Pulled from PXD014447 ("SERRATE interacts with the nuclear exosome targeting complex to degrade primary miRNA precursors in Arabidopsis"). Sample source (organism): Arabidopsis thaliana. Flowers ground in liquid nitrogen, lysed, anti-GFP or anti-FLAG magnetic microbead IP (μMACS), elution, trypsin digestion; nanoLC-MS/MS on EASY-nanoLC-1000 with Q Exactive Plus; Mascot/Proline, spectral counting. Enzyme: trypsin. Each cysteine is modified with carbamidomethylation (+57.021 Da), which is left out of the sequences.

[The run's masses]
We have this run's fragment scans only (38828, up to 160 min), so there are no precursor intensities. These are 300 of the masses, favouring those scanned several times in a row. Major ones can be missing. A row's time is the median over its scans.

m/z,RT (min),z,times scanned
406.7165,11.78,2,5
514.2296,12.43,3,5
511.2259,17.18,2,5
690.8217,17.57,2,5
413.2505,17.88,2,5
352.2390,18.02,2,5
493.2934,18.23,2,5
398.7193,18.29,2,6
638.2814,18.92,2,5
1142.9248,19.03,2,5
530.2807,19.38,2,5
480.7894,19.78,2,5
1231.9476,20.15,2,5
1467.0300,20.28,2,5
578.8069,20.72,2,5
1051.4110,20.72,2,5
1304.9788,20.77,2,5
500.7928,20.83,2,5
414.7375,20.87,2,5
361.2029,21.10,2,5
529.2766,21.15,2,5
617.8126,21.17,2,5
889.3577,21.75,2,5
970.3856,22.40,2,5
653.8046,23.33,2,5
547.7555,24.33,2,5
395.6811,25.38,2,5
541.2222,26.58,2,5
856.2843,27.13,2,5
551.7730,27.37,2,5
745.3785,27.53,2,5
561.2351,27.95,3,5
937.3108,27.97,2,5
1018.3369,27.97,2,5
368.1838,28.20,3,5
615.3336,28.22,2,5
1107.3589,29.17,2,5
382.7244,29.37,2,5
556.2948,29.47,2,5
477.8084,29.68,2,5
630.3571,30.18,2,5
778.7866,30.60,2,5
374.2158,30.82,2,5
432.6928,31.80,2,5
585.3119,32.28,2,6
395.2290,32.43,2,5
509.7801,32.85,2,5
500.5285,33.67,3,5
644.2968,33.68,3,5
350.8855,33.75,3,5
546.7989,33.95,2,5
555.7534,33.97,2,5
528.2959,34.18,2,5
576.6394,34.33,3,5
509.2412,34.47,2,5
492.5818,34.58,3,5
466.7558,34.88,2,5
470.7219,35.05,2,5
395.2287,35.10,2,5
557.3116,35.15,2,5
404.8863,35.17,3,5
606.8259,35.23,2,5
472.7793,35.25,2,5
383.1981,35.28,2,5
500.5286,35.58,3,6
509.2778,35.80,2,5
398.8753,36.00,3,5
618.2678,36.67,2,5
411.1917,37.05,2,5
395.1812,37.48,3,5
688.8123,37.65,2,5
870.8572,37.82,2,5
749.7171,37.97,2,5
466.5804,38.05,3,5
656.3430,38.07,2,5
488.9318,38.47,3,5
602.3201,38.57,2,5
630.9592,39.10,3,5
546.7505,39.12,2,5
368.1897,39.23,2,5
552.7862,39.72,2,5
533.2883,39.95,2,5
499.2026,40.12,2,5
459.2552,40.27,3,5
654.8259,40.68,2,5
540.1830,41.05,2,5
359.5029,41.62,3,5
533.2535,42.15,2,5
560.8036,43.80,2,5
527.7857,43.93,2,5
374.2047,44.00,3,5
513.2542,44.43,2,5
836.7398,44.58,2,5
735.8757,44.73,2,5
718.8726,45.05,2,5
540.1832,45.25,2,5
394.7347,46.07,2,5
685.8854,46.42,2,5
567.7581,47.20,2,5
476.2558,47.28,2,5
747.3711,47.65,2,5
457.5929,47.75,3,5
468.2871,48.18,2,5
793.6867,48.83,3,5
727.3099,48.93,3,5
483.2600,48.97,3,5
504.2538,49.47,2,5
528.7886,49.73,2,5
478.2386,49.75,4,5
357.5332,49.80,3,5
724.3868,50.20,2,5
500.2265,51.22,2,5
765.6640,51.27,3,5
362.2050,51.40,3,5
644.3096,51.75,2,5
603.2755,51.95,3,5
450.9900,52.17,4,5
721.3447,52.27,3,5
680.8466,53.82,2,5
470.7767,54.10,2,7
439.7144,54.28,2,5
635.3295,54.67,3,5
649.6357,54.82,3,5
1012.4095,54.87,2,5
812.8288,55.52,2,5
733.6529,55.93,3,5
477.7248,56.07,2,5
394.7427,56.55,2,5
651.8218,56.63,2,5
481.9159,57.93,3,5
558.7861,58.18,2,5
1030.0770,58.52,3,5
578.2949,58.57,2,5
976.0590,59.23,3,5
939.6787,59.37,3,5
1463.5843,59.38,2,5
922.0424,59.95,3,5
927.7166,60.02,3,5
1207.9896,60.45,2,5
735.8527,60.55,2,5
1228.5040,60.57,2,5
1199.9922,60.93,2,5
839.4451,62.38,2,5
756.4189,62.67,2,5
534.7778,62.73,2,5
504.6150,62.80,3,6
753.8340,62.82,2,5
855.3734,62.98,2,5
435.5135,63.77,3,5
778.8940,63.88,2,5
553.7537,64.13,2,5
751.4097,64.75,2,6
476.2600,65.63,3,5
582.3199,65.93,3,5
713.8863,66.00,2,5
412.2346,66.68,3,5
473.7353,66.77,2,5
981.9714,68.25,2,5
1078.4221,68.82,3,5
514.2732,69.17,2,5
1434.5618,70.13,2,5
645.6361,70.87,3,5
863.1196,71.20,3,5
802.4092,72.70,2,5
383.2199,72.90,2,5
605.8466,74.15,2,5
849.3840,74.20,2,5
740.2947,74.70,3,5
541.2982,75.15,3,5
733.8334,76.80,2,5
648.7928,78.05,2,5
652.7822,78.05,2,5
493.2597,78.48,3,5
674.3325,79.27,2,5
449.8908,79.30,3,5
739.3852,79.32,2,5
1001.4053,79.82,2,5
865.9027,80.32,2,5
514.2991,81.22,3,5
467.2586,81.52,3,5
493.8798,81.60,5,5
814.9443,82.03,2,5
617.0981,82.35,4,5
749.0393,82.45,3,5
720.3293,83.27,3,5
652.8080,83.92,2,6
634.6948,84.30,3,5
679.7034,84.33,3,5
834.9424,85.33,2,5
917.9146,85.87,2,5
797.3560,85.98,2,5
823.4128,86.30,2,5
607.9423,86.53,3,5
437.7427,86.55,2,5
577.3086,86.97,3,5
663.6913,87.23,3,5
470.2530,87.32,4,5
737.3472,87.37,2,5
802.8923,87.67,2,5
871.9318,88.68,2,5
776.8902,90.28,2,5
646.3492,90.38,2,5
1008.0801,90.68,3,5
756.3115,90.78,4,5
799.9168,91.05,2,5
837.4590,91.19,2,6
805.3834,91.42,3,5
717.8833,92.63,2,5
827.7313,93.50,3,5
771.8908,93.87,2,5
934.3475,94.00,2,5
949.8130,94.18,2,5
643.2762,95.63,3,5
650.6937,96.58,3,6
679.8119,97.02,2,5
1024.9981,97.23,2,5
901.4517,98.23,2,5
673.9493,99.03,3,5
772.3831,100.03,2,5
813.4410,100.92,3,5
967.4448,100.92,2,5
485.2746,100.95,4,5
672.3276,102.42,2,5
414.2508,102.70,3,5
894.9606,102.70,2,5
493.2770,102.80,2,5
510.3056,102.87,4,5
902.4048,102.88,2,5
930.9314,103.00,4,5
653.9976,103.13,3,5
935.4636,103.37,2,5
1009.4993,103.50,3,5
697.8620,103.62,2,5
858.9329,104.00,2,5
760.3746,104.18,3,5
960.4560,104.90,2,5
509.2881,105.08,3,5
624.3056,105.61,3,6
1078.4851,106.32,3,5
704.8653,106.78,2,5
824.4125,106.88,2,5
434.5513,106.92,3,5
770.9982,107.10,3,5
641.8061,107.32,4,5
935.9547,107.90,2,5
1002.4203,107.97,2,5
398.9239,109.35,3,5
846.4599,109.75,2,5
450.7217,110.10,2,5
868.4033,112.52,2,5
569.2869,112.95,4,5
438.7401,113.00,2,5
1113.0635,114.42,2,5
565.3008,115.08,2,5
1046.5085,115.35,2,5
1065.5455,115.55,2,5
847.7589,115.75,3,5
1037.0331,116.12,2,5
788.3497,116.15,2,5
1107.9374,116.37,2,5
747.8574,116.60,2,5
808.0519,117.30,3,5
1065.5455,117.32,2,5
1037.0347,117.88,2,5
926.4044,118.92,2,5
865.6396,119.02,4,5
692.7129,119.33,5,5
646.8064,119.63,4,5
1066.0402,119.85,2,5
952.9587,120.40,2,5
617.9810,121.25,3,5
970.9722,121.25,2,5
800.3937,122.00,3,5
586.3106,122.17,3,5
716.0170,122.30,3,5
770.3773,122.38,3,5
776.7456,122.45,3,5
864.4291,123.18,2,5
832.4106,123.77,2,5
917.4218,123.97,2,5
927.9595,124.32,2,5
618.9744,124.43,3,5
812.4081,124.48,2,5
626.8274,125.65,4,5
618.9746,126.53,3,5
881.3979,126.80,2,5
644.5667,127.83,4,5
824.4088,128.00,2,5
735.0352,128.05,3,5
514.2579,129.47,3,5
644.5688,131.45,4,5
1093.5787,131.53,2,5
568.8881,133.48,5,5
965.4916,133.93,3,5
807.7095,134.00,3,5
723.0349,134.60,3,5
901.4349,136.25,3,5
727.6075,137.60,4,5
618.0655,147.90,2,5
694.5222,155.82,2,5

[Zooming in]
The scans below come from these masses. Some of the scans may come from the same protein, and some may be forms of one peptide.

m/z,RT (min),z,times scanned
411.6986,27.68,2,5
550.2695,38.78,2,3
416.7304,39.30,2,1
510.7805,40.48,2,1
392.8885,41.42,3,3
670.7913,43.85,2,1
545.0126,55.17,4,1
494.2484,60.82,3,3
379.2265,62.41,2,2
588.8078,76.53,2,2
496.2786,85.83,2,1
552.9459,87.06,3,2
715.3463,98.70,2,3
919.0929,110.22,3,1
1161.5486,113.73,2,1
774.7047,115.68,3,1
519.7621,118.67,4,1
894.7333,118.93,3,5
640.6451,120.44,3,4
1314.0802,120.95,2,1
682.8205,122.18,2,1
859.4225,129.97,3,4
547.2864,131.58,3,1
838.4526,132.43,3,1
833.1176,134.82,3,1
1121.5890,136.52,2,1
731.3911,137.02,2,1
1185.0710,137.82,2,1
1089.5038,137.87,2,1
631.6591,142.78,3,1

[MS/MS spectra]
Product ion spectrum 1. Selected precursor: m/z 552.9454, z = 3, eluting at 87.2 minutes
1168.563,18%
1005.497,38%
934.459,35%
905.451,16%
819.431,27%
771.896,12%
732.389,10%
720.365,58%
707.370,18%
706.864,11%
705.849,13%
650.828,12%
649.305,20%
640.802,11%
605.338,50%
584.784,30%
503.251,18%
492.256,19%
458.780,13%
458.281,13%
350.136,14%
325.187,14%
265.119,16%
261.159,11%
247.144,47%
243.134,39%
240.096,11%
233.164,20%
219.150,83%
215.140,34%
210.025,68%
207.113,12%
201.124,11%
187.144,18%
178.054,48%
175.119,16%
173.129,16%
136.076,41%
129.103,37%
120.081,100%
Identified fragments:
mz,ion
120.081,F immonium
136.076,Y immonium
175.119,y1
215.140,int LE-CO
219.150,a2
233.164,int FL-CO
243.134,int LE
247.144,b2
261.159,int FL
350.136,int YAD
503.251,y10++
584.784,y11++
605.338,y6
649.305,y12++
705.849,y13++
720.365,y7
819.431,y8
934.459,y9
1005.497,y10
1168.563,y11
Assignment: VFLEYADVDGSSKAR, probability 0.99

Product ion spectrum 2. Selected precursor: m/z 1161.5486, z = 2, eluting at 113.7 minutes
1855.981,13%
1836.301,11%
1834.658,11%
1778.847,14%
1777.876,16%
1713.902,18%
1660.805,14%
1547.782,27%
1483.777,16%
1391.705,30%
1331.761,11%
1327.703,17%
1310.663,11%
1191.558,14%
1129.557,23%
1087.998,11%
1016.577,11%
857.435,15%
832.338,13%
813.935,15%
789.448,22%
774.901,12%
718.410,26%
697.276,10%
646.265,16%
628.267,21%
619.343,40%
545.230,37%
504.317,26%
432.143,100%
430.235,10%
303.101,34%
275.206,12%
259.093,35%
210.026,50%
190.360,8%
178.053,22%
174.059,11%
Identified fragments:
mz,ion
174.059,b1
259.093,int EE
275.206,y2
303.101,b2
432.143,b3
504.317,y4
545.230,b4
619.343,y5
628.267,b5-H2O
646.265,b5
718.410,y6
789.448,y7
832.338,b7
1016.577,y9
1129.557,parent-CH4SO++
1327.703,y12-CH4SO
1391.705,y12
1547.782,y14
1777.876,y16
Assignment: (+42.01)-MEEITEGVNNM(+15.99)NLAVDTQKK, probability 0.99

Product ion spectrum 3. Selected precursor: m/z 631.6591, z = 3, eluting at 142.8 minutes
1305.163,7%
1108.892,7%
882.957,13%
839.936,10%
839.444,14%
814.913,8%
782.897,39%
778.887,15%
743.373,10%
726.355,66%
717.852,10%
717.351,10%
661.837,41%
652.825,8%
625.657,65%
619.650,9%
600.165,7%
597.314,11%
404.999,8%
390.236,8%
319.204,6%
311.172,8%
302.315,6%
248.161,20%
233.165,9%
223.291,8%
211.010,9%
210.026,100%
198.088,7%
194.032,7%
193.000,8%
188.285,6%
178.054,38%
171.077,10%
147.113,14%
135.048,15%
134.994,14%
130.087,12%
Identified fragments:
mz,ion
130.087,y1-NH3
147.113,y1
198.088,b2-H2O
248.161,y2
311.172,b3-H2O
390.236,y4
597.314,y10++
625.657,parent-H2O+++
652.825,y11-H2O++
661.837,y11++
717.351,y12-H2O++
717.852,y12-NH3++
726.355,y12++
743.373,b12-H2O++
778.887,b13-H2O++
782.897,y13++
839.444,y14++
882.957,y15++
Assignment: QSLLEEIEREFEAATK, probability 0.99

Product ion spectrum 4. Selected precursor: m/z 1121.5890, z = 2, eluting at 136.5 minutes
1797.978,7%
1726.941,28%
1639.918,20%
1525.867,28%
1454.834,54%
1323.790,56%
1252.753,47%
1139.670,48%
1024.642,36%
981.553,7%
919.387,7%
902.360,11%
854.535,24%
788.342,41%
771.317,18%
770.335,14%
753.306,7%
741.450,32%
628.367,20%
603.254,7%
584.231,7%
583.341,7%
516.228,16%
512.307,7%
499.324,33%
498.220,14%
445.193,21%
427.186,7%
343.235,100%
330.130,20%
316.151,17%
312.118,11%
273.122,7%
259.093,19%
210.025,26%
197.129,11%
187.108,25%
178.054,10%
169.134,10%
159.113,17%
Identified fragments:
mz,ion
159.113,a2
169.134,int VP-CO
187.108,b2
197.129,int VP
259.093,int EE
273.122,int ASN
312.118,int EEA-H2O
316.151,b3
330.130,int EEA
343.235,y3
427.186,b4-H2O
445.193,b4
498.220,b5-H2O
499.324,y5
516.228,b5
628.367,y6
741.450,y7
770.335,b8-H2O
771.317,b8-NH3
788.342,b8
854.535,y8
902.360,b9-NH3
919.387,b9
1024.642,y10
1139.670,y11
1252.753,y12
1323.790,y13
1454.834,y14
1525.867,y15
1639.918,y16
1726.941,y17
1797.978,y18
Assignment: SVEEASNAMALDGIILEGVPVK, probability 0.99

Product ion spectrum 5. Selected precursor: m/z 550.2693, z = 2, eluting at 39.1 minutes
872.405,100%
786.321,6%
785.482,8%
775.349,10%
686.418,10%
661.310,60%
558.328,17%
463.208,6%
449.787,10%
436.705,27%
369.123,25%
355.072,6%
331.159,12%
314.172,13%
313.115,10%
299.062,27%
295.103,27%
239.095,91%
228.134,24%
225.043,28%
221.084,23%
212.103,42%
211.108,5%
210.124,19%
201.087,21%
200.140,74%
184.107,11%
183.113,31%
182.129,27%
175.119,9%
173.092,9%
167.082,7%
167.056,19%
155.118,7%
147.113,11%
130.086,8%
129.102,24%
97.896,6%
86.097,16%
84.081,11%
Identified fragments:
mz,ion
175.119,y1
200.140,a2
210.124,b2-H2O
211.108,b2-NH3
228.134,b2
331.159,y6++
436.705,y8++
463.208,y4
661.310,y6
775.349,y7
872.405,y8
Assignment: QVPNPTCGAR, probability 0.99

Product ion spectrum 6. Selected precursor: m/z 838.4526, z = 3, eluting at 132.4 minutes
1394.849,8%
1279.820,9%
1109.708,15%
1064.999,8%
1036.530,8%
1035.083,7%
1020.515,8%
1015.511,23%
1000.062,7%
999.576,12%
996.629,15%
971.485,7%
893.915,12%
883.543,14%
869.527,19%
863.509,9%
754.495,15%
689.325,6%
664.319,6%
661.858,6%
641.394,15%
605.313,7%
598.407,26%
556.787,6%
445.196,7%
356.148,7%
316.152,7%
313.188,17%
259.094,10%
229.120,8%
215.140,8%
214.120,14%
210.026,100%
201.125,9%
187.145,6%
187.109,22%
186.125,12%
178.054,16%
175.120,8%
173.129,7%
Compared with scan 4, the neutral mass is about 271.17 Da heavier. The peaks in common include that scan's b2, b3 and b4.
Identified fragments:
mz,ion
175.120,y1
187.109,b2
316.152,b3
445.196,b4
598.407,y5
754.495,y7
863.509,y16++
883.543,y8
996.629,y9
1035.083,y20++
1109.708,y10
1279.820,y12
1394.849,y13
Assignment: SVEEASNAM(+15.99)ALDGIILEGVPVKVR, probability 0.90

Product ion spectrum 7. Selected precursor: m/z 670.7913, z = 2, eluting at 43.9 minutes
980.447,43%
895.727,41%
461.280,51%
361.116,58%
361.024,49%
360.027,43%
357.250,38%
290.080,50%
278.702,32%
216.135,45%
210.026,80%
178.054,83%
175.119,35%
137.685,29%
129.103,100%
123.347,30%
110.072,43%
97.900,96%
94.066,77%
Identified fragments:
mz,ion
175.119,y1
290.080,b2
361.116,b3
461.280,y4
980.447,y8
Assignment: CEAMCIDGTKR, probability 0.90

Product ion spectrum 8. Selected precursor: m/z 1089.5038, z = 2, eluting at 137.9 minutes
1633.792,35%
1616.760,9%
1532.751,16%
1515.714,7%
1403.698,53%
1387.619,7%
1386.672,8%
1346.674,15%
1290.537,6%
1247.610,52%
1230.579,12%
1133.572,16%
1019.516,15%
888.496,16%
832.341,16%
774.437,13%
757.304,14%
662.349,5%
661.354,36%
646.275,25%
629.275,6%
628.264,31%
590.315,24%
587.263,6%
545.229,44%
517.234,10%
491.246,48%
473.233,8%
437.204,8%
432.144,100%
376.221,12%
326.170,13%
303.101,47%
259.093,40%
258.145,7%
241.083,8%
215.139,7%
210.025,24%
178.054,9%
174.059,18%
Against scan 2, the neutral mass is about 144.09 Da lighter. Recurring here: scan 2's b1, b2, b3, b4, b5 and b7. Moved by the same mass: that scan's y12 to 1247.610 (y11 here), y14 to 1403.698 (y13 here), y16 to 1633.792 (y15 here).
Identified fragments:
mz,ion
174.059,b1
215.139,int IT
241.083,int EE-H2O
258.145,y2-NH3
259.093,int EE
303.101,b2
376.221,y3
432.144,b3
473.233,y4-H2O
491.246,y4
517.234,a4
545.229,b4
590.315,y5
628.264,b5-H2O
646.275,b5
661.354,y6
757.304,b6-H2O
774.437,y7
832.341,b7
1019.516,y9
1133.572,y10
1230.579,y11-NH3
1247.610,y11
1290.537,b11
1346.674,y12
1386.672,y13-NH3
1403.698,y13
1515.714,y14-NH3
1532.751,y14
1616.760,y15-NH3
1633.792,y15
Assignment: (+42.01)-MEEITEGVNNMNLAVDTQK, probability 0.99

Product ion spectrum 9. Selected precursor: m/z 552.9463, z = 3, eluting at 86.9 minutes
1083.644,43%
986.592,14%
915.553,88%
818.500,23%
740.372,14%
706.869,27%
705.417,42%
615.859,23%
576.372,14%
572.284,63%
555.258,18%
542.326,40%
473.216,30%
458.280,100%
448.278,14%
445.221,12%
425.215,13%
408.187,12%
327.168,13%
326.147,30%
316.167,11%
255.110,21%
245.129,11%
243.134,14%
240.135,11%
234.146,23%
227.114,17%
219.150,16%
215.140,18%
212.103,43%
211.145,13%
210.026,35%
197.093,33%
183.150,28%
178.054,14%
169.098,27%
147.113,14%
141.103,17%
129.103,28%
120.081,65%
Identified fragments:
mz,ion
120.081,F immonium
219.150,a2
Assignment: VFLEYADVDGSSKAR, probability 0.60

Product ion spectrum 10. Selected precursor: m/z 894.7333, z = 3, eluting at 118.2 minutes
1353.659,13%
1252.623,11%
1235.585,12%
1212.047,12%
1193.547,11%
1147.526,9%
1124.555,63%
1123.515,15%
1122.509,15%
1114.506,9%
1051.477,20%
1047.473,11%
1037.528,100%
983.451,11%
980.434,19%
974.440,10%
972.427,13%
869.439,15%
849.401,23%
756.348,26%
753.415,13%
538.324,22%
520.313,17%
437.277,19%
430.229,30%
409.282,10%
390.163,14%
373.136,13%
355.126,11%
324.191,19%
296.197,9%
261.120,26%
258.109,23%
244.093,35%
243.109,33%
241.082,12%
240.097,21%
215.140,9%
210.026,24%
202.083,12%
Identified fragments:
mz,ion
243.109,y2-H2O
244.093,y2-NH3
261.120,y2
373.136,y3-NH3
390.163,y3
849.401,b7
974.440,b18-NH3++
980.434,b8
1047.473,b19++
1051.477,b9
1122.509,b10
1123.515,b10 M+1
1193.547,b11
Assignment: SEKFDELMAAANEEKEAAEAQEQN, probability 0.90

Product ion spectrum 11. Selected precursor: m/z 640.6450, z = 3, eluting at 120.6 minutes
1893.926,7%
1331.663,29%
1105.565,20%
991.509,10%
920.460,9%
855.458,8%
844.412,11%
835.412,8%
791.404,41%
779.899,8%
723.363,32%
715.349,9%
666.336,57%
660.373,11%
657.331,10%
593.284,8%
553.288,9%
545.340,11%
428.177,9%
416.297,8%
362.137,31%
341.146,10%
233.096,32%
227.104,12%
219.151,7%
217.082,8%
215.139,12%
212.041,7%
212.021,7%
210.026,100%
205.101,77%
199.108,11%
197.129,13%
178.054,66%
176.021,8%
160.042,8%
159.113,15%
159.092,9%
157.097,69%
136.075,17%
Identified fragments:
mz,ion
199.108,int PE-CO
205.101,a2
227.104,int PE
233.096,b2
341.146,int NPE
362.137,b3
416.297,y3
428.177,int PENS
545.340,y4
553.288,y9++
657.331,y11-H2O++
660.373,y5
666.336,y11++
723.363,y12++
779.899,y13++
791.404,y6
835.412,y14-H2O++
844.412,y14++
991.509,y8
1105.565,y9
1331.663,y11
Assignment: TMEINPENSIMDELRK, probability 0.99

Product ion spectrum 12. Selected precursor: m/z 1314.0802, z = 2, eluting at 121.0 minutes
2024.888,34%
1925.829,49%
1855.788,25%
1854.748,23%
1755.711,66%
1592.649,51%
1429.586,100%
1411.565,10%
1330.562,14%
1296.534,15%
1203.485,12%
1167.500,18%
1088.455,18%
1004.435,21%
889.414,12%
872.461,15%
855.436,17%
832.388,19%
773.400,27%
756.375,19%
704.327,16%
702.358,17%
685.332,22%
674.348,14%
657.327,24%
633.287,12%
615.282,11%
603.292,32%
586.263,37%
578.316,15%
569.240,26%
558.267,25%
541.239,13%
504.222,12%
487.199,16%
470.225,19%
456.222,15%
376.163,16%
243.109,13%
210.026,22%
Identified fragments:
mz,ion
243.109,int NQ
376.163,b4
470.225,int PEDK
487.199,b5-NH3
504.222,b5
586.263,b6-NH3
603.292,b6
633.287,int PEDKY
685.332,b7-NH3
702.358,b7
704.327,int PEDKYA
756.375,b8-NH3
773.400,b8
855.436,b9-NH3
872.461,b9
1004.435,y17-NH3++
1088.455,y9
1203.485,y10
1411.565,y12-H2O
1429.586,y12
1592.649,y13
1755.711,y14
1925.829,y16
2024.888,y17
Assignment: FGGNQVVAVYYPEDKYAQGDYED, probability 0.90

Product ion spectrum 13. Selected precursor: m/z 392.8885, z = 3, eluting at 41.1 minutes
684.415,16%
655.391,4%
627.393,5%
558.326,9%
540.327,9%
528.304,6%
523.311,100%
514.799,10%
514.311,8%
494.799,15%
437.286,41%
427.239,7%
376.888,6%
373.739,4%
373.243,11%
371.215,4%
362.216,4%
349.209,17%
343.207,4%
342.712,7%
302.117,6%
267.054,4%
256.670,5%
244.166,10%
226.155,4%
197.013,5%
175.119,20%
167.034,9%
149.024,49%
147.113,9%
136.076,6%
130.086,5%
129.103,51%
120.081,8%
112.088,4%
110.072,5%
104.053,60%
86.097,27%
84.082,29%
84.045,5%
Identified fragments:
mz,ion
84.082,K-NH3 immonium
86.097,L/I immonium
104.053,M immonium
112.088,R-NH3 immonium
175.119,y1
349.209,y9+++
373.243,y6++
437.286,y7++
494.799,y8++
514.311,y4-NH3
514.799,y9-NH3++
523.311,y9++
627.393,y5-NH3
Assignment: MGDKTLTVRR, probability 0.99

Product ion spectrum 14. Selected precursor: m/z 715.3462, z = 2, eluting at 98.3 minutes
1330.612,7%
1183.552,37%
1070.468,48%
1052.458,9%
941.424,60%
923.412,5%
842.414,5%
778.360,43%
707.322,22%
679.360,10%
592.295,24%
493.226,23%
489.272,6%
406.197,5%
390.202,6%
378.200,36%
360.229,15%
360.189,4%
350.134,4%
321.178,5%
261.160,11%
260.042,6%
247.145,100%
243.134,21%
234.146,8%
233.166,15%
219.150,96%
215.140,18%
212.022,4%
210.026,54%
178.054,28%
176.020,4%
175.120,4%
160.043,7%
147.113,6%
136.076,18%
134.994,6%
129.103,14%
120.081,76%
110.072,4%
Relative to scan 1, the neutral mass is about 227.14 Da lighter. Shared peaks include that scan's b2. Moved by the same mass: that scan's y6 to 378.200 (y4 here), y7 to 493.226 (y5 here), y8 to 592.295 (y6 here), y9 to 707.322 (y7 here), y10 to 778.360 (y8 here).
Identified fragments:
mz,ion
120.081,F immonium
129.103,y1-H2O
136.076,Y immonium
147.113,y1
215.140,int LE-CO
219.150,a2
233.166,int FL-CO
234.146,y2
243.134,int LE
247.145,b2
261.160,int FL
321.178,y3
350.134,int YAD
360.189,y4-H2O
360.229,b3
378.200,y4
390.202,int FLE
406.197,int LEY
489.272,b4
493.226,y5
592.295,y6
707.322,y7
778.360,y8
923.412,y9-H2O
941.424,y9
1052.458,y10-H2O
1070.468,y10
1183.552,y11
1330.612,y12
Assignment: VFLEYADVDGSSK, probability 0.99

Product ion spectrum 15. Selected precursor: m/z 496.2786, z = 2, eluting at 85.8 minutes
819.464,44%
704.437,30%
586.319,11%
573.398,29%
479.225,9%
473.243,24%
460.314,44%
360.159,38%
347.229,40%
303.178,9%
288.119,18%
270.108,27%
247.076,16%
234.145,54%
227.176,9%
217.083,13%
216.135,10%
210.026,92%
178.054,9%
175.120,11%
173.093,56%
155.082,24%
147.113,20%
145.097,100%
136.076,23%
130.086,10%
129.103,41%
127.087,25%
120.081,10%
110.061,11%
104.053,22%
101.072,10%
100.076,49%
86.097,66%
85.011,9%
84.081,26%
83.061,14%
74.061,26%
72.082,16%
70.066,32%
Identified fragments:
mz,ion
74.061,T immonium
84.081,K-NH3 immonium
86.097,L/I immonium
104.053,M immonium
129.103,y1-H2O
130.086,y1-NH3
145.097,a2
147.113,y1
155.082,b2-H2O
173.093,b2
216.135,y2-H2O
217.083,int TD
227.176,int IL
234.145,y2
247.076,int DM
270.108,b3-H2O
288.119,b3
347.229,y3
360.159,int DMI
460.314,y4
473.243,int DMIL
573.398,y5
704.437,y6
819.464,y7
Assignment: ATDMILLSK, probability 0.99

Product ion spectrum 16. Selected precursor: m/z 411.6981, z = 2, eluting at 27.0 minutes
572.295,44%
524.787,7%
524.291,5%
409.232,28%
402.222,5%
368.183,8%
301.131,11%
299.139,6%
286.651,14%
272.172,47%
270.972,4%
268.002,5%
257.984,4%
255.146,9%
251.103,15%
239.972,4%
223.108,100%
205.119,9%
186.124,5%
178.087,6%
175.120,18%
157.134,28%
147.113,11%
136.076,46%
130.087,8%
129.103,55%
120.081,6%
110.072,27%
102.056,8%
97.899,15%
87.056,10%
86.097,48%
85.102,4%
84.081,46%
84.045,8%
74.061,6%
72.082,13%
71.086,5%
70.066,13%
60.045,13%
Identified fragments: none made
Assignment: no reliable match

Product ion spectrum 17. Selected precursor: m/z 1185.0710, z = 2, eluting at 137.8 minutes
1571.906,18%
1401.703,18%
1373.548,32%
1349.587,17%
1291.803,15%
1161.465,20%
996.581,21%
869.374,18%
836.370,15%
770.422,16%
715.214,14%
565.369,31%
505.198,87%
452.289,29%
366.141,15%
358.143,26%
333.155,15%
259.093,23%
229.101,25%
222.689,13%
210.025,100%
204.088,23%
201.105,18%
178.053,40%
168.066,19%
Identified fragments:
mz,ion
259.093,y2-H2O
333.155,b3
358.143,int PME
505.198,y4
565.369,int PAGLII
770.422,b8
996.581,b10
1161.465,y11
1373.548,y13
Assignment: FGQVPAGLIIPDPATNDSAPMEE, probability 0.60

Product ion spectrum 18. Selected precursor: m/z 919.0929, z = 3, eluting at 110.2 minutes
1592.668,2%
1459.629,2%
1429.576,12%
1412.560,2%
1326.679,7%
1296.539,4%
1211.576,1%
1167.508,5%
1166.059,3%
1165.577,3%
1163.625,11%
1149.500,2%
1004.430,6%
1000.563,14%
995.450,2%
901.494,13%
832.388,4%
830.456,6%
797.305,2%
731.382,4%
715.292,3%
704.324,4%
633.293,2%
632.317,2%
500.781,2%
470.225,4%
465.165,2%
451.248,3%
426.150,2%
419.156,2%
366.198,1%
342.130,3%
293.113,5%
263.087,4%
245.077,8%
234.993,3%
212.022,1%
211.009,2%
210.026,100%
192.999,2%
Against scan 12, this peptide measures about 128.11 Da heavier. The peaks in common include that scan's y12 and y13. Shifted by that mass: scan 12's b7 to 830.456 (b8 here), b8 to 901.494 (b9 here), b9 to 1000.563 (b10 here).
Identified fragments:
mz,ion
245.077,y2-H2O
263.087,y2
293.113,int YE
342.130,int PED
366.198,b7++
426.150,y3
451.248,b9++
465.165,int GDYE
470.225,int PEDK
500.781,b10++
632.317,b6
633.293,int PEDKY
704.324,int PEDKYA
715.292,y12++
731.382,b7
797.305,y7
830.456,b8
901.494,b9
1000.563,b10
1004.430,y17-NH3++
1163.625,b11
1165.577,b21++
1326.679,b12
1412.560,y12-NH3
1429.576,y12
1592.668,y13
Assignment: KFGGNQVVAVYYPEDKYAQGDYED, probability 0.90

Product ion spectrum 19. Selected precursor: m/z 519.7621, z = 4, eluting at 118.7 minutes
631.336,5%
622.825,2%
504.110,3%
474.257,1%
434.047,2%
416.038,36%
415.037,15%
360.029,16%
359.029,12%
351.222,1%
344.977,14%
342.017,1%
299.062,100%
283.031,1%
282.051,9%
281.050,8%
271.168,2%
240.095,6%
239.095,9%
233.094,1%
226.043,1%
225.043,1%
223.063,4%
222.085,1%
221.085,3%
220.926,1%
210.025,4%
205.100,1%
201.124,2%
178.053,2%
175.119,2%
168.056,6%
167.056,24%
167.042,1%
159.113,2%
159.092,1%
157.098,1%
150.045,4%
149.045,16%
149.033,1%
Identified fragments:
mz,ion
175.119,y1
205.100,a2
233.094,b2
351.222,y5++
474.257,y7++
622.825,y10-NH3++
631.336,y10++
Assignment: TMEINPENSIMDELRKR, probability 0.90

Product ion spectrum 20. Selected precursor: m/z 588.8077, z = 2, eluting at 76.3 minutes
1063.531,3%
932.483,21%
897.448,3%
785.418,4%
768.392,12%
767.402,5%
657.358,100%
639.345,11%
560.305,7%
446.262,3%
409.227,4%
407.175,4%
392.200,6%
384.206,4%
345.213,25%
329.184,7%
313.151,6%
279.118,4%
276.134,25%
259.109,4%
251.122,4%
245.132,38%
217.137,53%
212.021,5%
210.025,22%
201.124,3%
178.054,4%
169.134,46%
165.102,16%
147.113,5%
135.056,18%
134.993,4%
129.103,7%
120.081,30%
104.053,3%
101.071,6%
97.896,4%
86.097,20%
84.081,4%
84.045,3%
Identified fragments:
mz,ion
84.045,Q-NH3 immonium
84.081,K-NH3 immonium
86.097,L/I immonium
101.071,Q immonium
104.053,M immonium
120.081,F immonium
129.103,y1-H2O
147.113,y1
217.137,a2
245.132,b2
251.122,int MF-CO
276.134,int FQ
279.118,int MF
313.151,int PGGT
329.184,y7++
345.213,y3
384.206,y8-H2O++
392.200,b3
407.175,int MFQ
446.262,y4
560.305,y6
639.345,y7-H2O
657.358,y7
767.402,y8-H2O
768.392,y8-NH3
785.418,y8
932.483,y9
1063.531,y10
Assignment: LMFQPGGTPTK, probability 0.99

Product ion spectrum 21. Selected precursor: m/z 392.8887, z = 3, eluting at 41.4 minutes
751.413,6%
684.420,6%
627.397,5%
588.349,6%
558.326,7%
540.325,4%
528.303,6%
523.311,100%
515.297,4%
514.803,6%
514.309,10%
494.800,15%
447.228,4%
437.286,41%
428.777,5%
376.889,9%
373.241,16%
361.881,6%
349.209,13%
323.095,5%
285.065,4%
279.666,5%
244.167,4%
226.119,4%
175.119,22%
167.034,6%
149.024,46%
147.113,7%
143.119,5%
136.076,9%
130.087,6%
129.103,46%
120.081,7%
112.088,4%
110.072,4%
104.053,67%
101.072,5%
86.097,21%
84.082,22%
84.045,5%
Same precursor as scan 13 and at about the same time. Recurring here: scan 13's y1, y6++, y7++, y8++, y9++ and y9+++.
Identified fragments:
mz,ion
84.082,K-NH3 immonium
86.097,L/I immonium
104.053,M immonium
112.088,R-NH3 immonium
175.119,y1
349.209,y9+++
373.241,y6++
428.777,y7-NH3++
437.286,y7++
494.800,y8++
514.309,y4-NH3
514.803,y9-NH3++
523.311,y9++
627.397,y5-NH3
Assignment: MGDKTLTVRR, probability 0.99

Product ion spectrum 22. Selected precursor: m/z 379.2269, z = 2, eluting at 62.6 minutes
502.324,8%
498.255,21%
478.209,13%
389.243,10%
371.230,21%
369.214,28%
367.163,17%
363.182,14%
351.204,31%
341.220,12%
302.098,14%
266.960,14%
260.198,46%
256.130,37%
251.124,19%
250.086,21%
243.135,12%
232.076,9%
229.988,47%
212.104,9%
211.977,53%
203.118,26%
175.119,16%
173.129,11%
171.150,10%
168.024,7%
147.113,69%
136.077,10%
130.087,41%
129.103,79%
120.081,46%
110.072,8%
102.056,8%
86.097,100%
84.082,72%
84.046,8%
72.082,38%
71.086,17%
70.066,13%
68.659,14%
Identified fragments:
mz,ion
70.066,P immonium
84.046,E-H2O immonium
84.082,K-NH3 immonium
86.097,L/I immonium
102.056,E immonium
129.103,y1-H2O
130.087,y1-NH3
147.113,y1
243.135,int LE
256.130,b3
260.198,y2
341.220,a4
351.204,b4-H2O
369.214,b4
371.230,y3-H2O
389.243,y3
498.255,b5
502.324,y4
Assignment: TGPLELK, probability 0.45; TGPIELK, probability 0.45
I/L variants: identical fragment masses.

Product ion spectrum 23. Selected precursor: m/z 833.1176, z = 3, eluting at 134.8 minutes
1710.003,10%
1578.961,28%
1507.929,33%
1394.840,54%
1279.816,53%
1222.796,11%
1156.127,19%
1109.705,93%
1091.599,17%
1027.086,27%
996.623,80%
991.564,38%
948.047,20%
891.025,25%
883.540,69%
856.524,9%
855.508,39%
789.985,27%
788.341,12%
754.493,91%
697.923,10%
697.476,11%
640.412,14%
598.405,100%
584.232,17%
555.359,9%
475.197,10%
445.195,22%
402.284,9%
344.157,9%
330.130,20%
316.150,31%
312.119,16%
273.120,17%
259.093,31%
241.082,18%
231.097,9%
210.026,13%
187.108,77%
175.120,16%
Relative to scan 6, the neutral mass is about 16.00 Da lighter. Shared peaks include scan 6's y1, y5, y7, y8, y9, y10, y12 and y13. Shifted by that mass, divided by the ion's charge: scan 6's y16++ to 855.508, y20++ to 1027.086.
Identified fragments:
mz,ion
175.120,y1
187.108,b2
231.097,int EE-CO
241.082,int EE-H2O
259.093,int EE
273.120,int ASN
312.119,int EEA-H2O
316.150,b3
330.130,int EEA
344.157,int ASNA
402.284,y3
445.195,b4
555.359,y10++
598.405,y5
640.412,y12++
697.476,y6
697.923,y13++
754.493,y7
788.341,b8
789.985,y15++
855.508,y16++
883.540,y8
891.025,y17++
948.047,y18++
991.564,y19++
996.623,y9
1027.086,y20++
1091.599,y21++
1109.705,y10
1156.127,y22++
1222.796,y11
1279.816,y12
1394.840,y13
1507.929,y14
1578.961,y15
1710.003,y16
Assignment: SVEEASNAMALDGIILEGVPVKVR, probability 0.99

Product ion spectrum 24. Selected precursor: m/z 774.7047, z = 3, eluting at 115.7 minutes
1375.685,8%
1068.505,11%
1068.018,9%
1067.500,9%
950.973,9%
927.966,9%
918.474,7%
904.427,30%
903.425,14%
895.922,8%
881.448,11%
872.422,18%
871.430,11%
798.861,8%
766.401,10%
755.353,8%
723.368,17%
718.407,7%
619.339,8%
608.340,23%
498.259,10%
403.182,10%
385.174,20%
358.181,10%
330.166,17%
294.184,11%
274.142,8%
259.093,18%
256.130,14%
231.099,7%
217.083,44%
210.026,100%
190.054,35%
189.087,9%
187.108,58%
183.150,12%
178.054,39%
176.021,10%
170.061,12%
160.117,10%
Identified fragments:
mz,ion
190.054,b1
619.339,y5
718.407,y6
766.401,y14++
872.422,y16-H2O++
881.448,y16++
1375.685,y12
Assignment: (+42.01)-M(+15.99)EEITEGVNNMNLAVDTQKK, probability 0.90

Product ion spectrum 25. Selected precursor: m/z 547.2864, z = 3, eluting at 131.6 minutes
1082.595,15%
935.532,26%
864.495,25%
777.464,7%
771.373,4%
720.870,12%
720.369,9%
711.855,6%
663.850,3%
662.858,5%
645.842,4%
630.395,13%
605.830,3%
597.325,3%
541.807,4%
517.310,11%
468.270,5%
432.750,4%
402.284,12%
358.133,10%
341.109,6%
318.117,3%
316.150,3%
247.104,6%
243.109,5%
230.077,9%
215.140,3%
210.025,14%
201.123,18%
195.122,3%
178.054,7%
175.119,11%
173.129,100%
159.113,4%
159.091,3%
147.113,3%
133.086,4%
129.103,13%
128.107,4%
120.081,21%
Identified fragments:
mz,ion
120.081,F immonium
173.129,a2
175.119,y1
201.123,b2
230.077,int N(+0.98)N
243.109,int NQ
316.150,b3
402.284,y3
432.750,y7++
468.270,y8++
517.310,y4
541.807,y9++
597.325,y10-NH3++
605.830,y10++
630.395,y5
662.858,y11++
711.855,y12-NH3++
720.369,y12++
720.870,y12++ M+1
777.464,y6
864.495,y7
935.532,y8
1082.595,y9
Assignment: SLN(+0.98)NQFASFIDKVR, probability 0.98

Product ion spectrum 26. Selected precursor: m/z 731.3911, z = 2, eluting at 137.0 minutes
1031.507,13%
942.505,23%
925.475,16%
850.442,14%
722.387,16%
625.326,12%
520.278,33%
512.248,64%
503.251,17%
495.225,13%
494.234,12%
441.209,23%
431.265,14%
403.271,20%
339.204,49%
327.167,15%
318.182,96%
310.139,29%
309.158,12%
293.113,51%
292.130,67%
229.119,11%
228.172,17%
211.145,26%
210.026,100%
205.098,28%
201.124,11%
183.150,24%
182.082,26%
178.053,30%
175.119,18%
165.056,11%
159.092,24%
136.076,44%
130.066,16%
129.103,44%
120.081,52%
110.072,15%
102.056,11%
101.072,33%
Identified fragments:
mz,ion
101.072,Q immonium
120.081,F immonium
136.076,Y immonium
182.082,y1
205.098,b2
292.130,y2-H2O
293.113,y2-NH3
309.158,int PTQ-H2O
310.139,y2
318.182,b3
327.167,int PTQ
339.204,int PLQ
403.271,a4
431.265,b4
441.209,int PTQN
503.251,y4-NH3
512.248,int PTQNA
520.278,y4
722.387,parent-H2O++
925.475,b9-NH3
942.505,b9
1031.507,y9
Assignment: FGLLPTQNAPLQY, probability 0.99

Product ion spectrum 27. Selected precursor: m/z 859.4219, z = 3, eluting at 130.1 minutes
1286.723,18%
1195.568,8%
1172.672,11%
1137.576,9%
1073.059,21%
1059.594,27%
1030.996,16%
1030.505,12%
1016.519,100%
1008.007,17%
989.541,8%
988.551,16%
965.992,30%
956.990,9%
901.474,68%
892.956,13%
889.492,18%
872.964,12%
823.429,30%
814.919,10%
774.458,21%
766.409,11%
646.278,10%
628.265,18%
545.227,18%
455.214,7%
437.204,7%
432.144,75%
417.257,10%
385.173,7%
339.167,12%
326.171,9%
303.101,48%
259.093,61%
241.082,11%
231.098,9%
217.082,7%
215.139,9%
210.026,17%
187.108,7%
Relative to scan 8, the neutral mass is about 398.25 Da heavier. Recurring here: that scan's b2, b3, b4 and b5. Moved by the same mass: scan 8's y3 to 774.458 (y6 here), y4 to 889.492 (y7 here), y5 to 988.551 (y8 here), y6 to 1059.594 (y9 here), y7 to 1172.672 (y10 here).
Identified fragments:
mz,ion
215.139,int IT
217.082,int DT
231.098,int TE
241.082,int EE-H2O
259.093,int EE
303.101,b2
417.257,y3
432.144,b3
545.227,b4
628.265,b5-H2O
646.278,b5
766.409,y13++
774.458,y6
814.919,y14-NH3++
823.429,y14++
872.964,y15++
889.492,y7
892.956,y16-NH3++
901.474,y16++
956.990,y17-H2O++
965.992,y17++
988.551,y8
1008.007,y18-NH3++
1016.519,y18++
1059.594,y9
1073.059,y19++
1137.576,y20++
1172.672,y10
1286.723,y11
Assignment: (+42.01)-MEEITEGVNNMNLAVDTQKKNR, probability 0.99

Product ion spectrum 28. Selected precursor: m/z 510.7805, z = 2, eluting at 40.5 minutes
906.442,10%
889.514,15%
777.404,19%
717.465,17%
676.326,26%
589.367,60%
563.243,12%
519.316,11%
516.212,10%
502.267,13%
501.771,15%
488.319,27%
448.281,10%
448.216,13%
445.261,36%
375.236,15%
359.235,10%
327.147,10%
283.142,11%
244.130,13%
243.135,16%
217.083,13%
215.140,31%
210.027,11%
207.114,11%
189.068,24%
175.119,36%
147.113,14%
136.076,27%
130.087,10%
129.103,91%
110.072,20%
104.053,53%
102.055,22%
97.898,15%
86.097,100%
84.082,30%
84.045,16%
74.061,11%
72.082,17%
Compared with scan 13, this peptide measures about 156.10 Da lighter. The peaks in common include scan 13's y1. Moved by the same mass, divided by the ion's charge: that scan's y7++ to 359.235 (y6++ here), y9++ to 445.261 (y8++ here).
Identified fragments:
mz,ion
72.082,V immonium
74.061,T immonium
84.082,K-NH3 immonium
86.097,L/I immonium
104.053,M immonium
175.119,y1
189.068,b2
215.140,int TL
244.130,int DK
359.235,y6++
375.236,y3
445.261,y8++
488.319,y4
501.771,parent-H2O++
502.267,parent-NH3++
516.212,b5-NH3
589.367,y5
717.465,y6
889.514,y8
Assignment: MGDKTLTVR, probability 0.99
Probable second peptide in the scan: IEEEASTLK [z=2] - y1 147.113, b2 243.135, y4 448.281, y5 519.316, y7 777.404, y8 906.442

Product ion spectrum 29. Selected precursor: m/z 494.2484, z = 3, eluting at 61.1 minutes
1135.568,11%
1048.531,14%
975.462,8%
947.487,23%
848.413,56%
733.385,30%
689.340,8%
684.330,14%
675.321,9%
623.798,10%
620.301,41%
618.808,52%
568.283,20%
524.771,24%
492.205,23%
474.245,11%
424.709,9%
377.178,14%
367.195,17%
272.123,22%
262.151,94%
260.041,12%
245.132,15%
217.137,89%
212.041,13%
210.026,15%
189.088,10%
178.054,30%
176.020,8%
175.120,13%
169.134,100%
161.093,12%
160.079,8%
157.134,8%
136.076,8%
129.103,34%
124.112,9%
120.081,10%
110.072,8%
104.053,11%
Identified fragments:
mz,ion
104.053,M immonium
161.093,int TS-CO
175.120,y1
189.088,int TS
217.137,a2
245.132,b2
262.151,y2
367.195,y6++
377.178,y3
424.709,y7++
474.245,y8++
492.205,y4
524.771,y9++
568.283,y10++
618.808,y11++
620.301,y5
675.321,y12-H2O++
684.330,y12++
733.385,y6
848.413,y7
947.487,y8
1048.531,y9
1135.568,y10
Assignment: IMTSTVDIKDDSR, probability 0.99

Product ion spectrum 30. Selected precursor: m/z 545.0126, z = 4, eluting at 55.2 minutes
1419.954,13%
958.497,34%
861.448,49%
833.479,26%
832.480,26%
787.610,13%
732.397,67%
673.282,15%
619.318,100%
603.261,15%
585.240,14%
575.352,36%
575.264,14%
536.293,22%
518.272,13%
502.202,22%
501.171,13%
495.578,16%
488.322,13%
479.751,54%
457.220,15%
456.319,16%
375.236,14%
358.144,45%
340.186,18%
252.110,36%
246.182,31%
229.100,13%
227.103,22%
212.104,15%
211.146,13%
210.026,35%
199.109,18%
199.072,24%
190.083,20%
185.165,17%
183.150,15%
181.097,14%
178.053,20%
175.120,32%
Identified fragments: none made
Assignment: no peptide assigned

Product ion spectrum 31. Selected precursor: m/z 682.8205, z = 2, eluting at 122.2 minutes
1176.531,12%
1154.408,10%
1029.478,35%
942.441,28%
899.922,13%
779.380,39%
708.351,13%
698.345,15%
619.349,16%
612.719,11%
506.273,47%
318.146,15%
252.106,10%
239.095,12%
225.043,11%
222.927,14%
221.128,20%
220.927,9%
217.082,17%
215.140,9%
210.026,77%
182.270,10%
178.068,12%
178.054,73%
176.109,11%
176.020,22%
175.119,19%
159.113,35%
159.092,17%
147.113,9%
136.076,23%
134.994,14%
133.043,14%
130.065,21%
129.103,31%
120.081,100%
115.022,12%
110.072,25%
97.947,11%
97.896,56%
Identified fragments:
mz,ion
120.081,F immonium
133.043,C(cam) immonium
136.076,Y immonium
175.119,y1
318.146,b3-H2O
506.273,y4
619.349,y5
779.380,y6
942.441,y7
1029.478,y8
1176.531,y9
Assignment: STFSYCLPSFR, probability 0.99

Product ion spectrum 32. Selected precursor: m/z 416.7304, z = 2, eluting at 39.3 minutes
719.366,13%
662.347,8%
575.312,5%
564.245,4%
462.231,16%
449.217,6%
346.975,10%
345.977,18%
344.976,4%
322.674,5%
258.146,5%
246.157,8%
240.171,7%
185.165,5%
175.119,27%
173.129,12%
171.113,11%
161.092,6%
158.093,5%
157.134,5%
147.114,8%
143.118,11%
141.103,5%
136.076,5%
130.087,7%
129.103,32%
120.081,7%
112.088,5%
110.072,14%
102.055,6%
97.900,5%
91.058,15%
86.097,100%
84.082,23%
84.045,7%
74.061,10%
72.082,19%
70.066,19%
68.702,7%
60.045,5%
Identified fragments:
mz,ion
60.045,S immonium
84.045,E-H2O immonium
86.097,L/I immonium
102.055,E immonium
112.088,R-NH3 immonium
143.118,a2
158.093,y1-NH3
171.113,b2
175.119,y1
246.157,y2
258.146,b3
322.674,y6-H2O++
462.231,y4
575.312,y5
662.347,y6
719.366,y7
Assignment: IGSLSEAR, probability 0.99

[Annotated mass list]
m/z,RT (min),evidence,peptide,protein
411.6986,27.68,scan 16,unassigned,-
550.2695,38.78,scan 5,QVPNPTCGAR,MOJ9.20
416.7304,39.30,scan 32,IGSLSEAR,AIM1
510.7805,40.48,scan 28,MGDKTLTVR,U2AF65B (or a close relative)
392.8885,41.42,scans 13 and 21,MGDKTLTVRR,U2AF65B (or a close relative)
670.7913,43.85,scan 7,CEAMCIDGTKR,Eukaryotic translation initiation factor 4C (A0A178VW73)
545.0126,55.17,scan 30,unassigned,-
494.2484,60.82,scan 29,IMTSTVDIKDDSR,IRP5
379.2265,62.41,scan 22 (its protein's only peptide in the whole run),TGPLELK (I or L uncertain),YUC1 (or a close relative) (rests on one peptide)
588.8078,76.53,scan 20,LMFQPGGTPTK,U2AF65B
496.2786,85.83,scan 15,ATDMILLSK,AIM1
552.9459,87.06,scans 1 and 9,VFLEYADVDGSSKAR,U2AF65B
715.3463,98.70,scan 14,VFLEYADVDGSSK,U2AF65B
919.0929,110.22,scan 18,KFGGNQVVAVYYPEDKYAQGDYED,U2AF65B
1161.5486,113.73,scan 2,(+42.01)-MEEITEGVNNM(+15.99)NLAVDTQKK,IRP5
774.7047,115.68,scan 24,(+42.01)-M(+15.99)EEITEGVNNMNLAVDTQKK,IRP5
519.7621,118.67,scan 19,TMEINPENSIMDELRKR,HSP90-3 (or a close relative)
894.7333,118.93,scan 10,SEKFDELMAAANEEKEAAEAQEQN,IRP5
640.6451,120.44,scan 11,TMEINPENSIMDELRK,HSP90-3 (or a close relative)
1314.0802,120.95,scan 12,FGGNQVVAVYYPEDKYAQGDYED,U2AF65B
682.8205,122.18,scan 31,STFSYCLPSFR,MOJ9.20
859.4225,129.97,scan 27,(+42.01)-MEEITEGVNNMNLAVDTQKKNR,IRP5
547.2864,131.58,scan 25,SLN(+0.98)NQFASFIDKVR,"KRT1 of Homo sapiens (or a close relative), a contaminant"
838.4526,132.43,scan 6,SVEEASNAM(+15.99)ALDGIILEGVPVKVR,U2AF65B
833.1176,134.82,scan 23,SVEEASNAMALDGIILEGVPVKVR,U2AF65B
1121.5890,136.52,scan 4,SVEEASNAMALDGIILEGVPVK,U2AF65B
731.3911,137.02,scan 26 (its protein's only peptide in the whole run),FGLLPTQNAPLQY,At2g20490 (rests on one peptide)
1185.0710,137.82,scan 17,FGQVPAGLIIPDPATNDSAPMEE (uncertain),"U2A', if the peptide is right"
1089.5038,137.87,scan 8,(+42.01)-MEEITEGVNNMNLAVDTQK,IRP5
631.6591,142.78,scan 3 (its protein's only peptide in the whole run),QSLLEEIEREFEAATK,TSA1 (rests on one peptide)

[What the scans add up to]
- Scans 1, 4, 6, 12, 13, 14, 18, 20, 21, 23 and 28: 9 peptides of Splicing factor U2af large subunit B (U2AF65B, Q8L716). These scans cover residues 311-334, 441-450, 478-488, 545-559 and 566-589 of its 589 residues. 2 of the peptides could also come from a close relative. Scan 9 may belong here too.
- Scans 2, 8, 10, 24, 27 and 29: 5 peptides of Alba DNA/RNA-binding protein (IRP5, Q9LP53). These scans cover residues 1-22, 79-91 and 107-130 of its 130 residues.
- Scans 5 and 31: 2 peptides of Eukaryotic aspartyl protease family protein (MOJ9.20, F4K5B9). These scans cover residues 175-184 and 256-266 of its 455 residues.
- Scans 11 and 19: 2 peptides of Heat shock protein 90-3 (HSP90-3, P51818). These scans cover residues 604-620 of its 699 residues. Each could also come from a close relative.
- Scans 15 and 32: 2 peptides of Peroxisomal fatty acid beta-oxidation multifunctional protein AIM1 (AIM1, Q9ZPI6). These scans cover residues 160-168 and 218-225 of its 721 residues.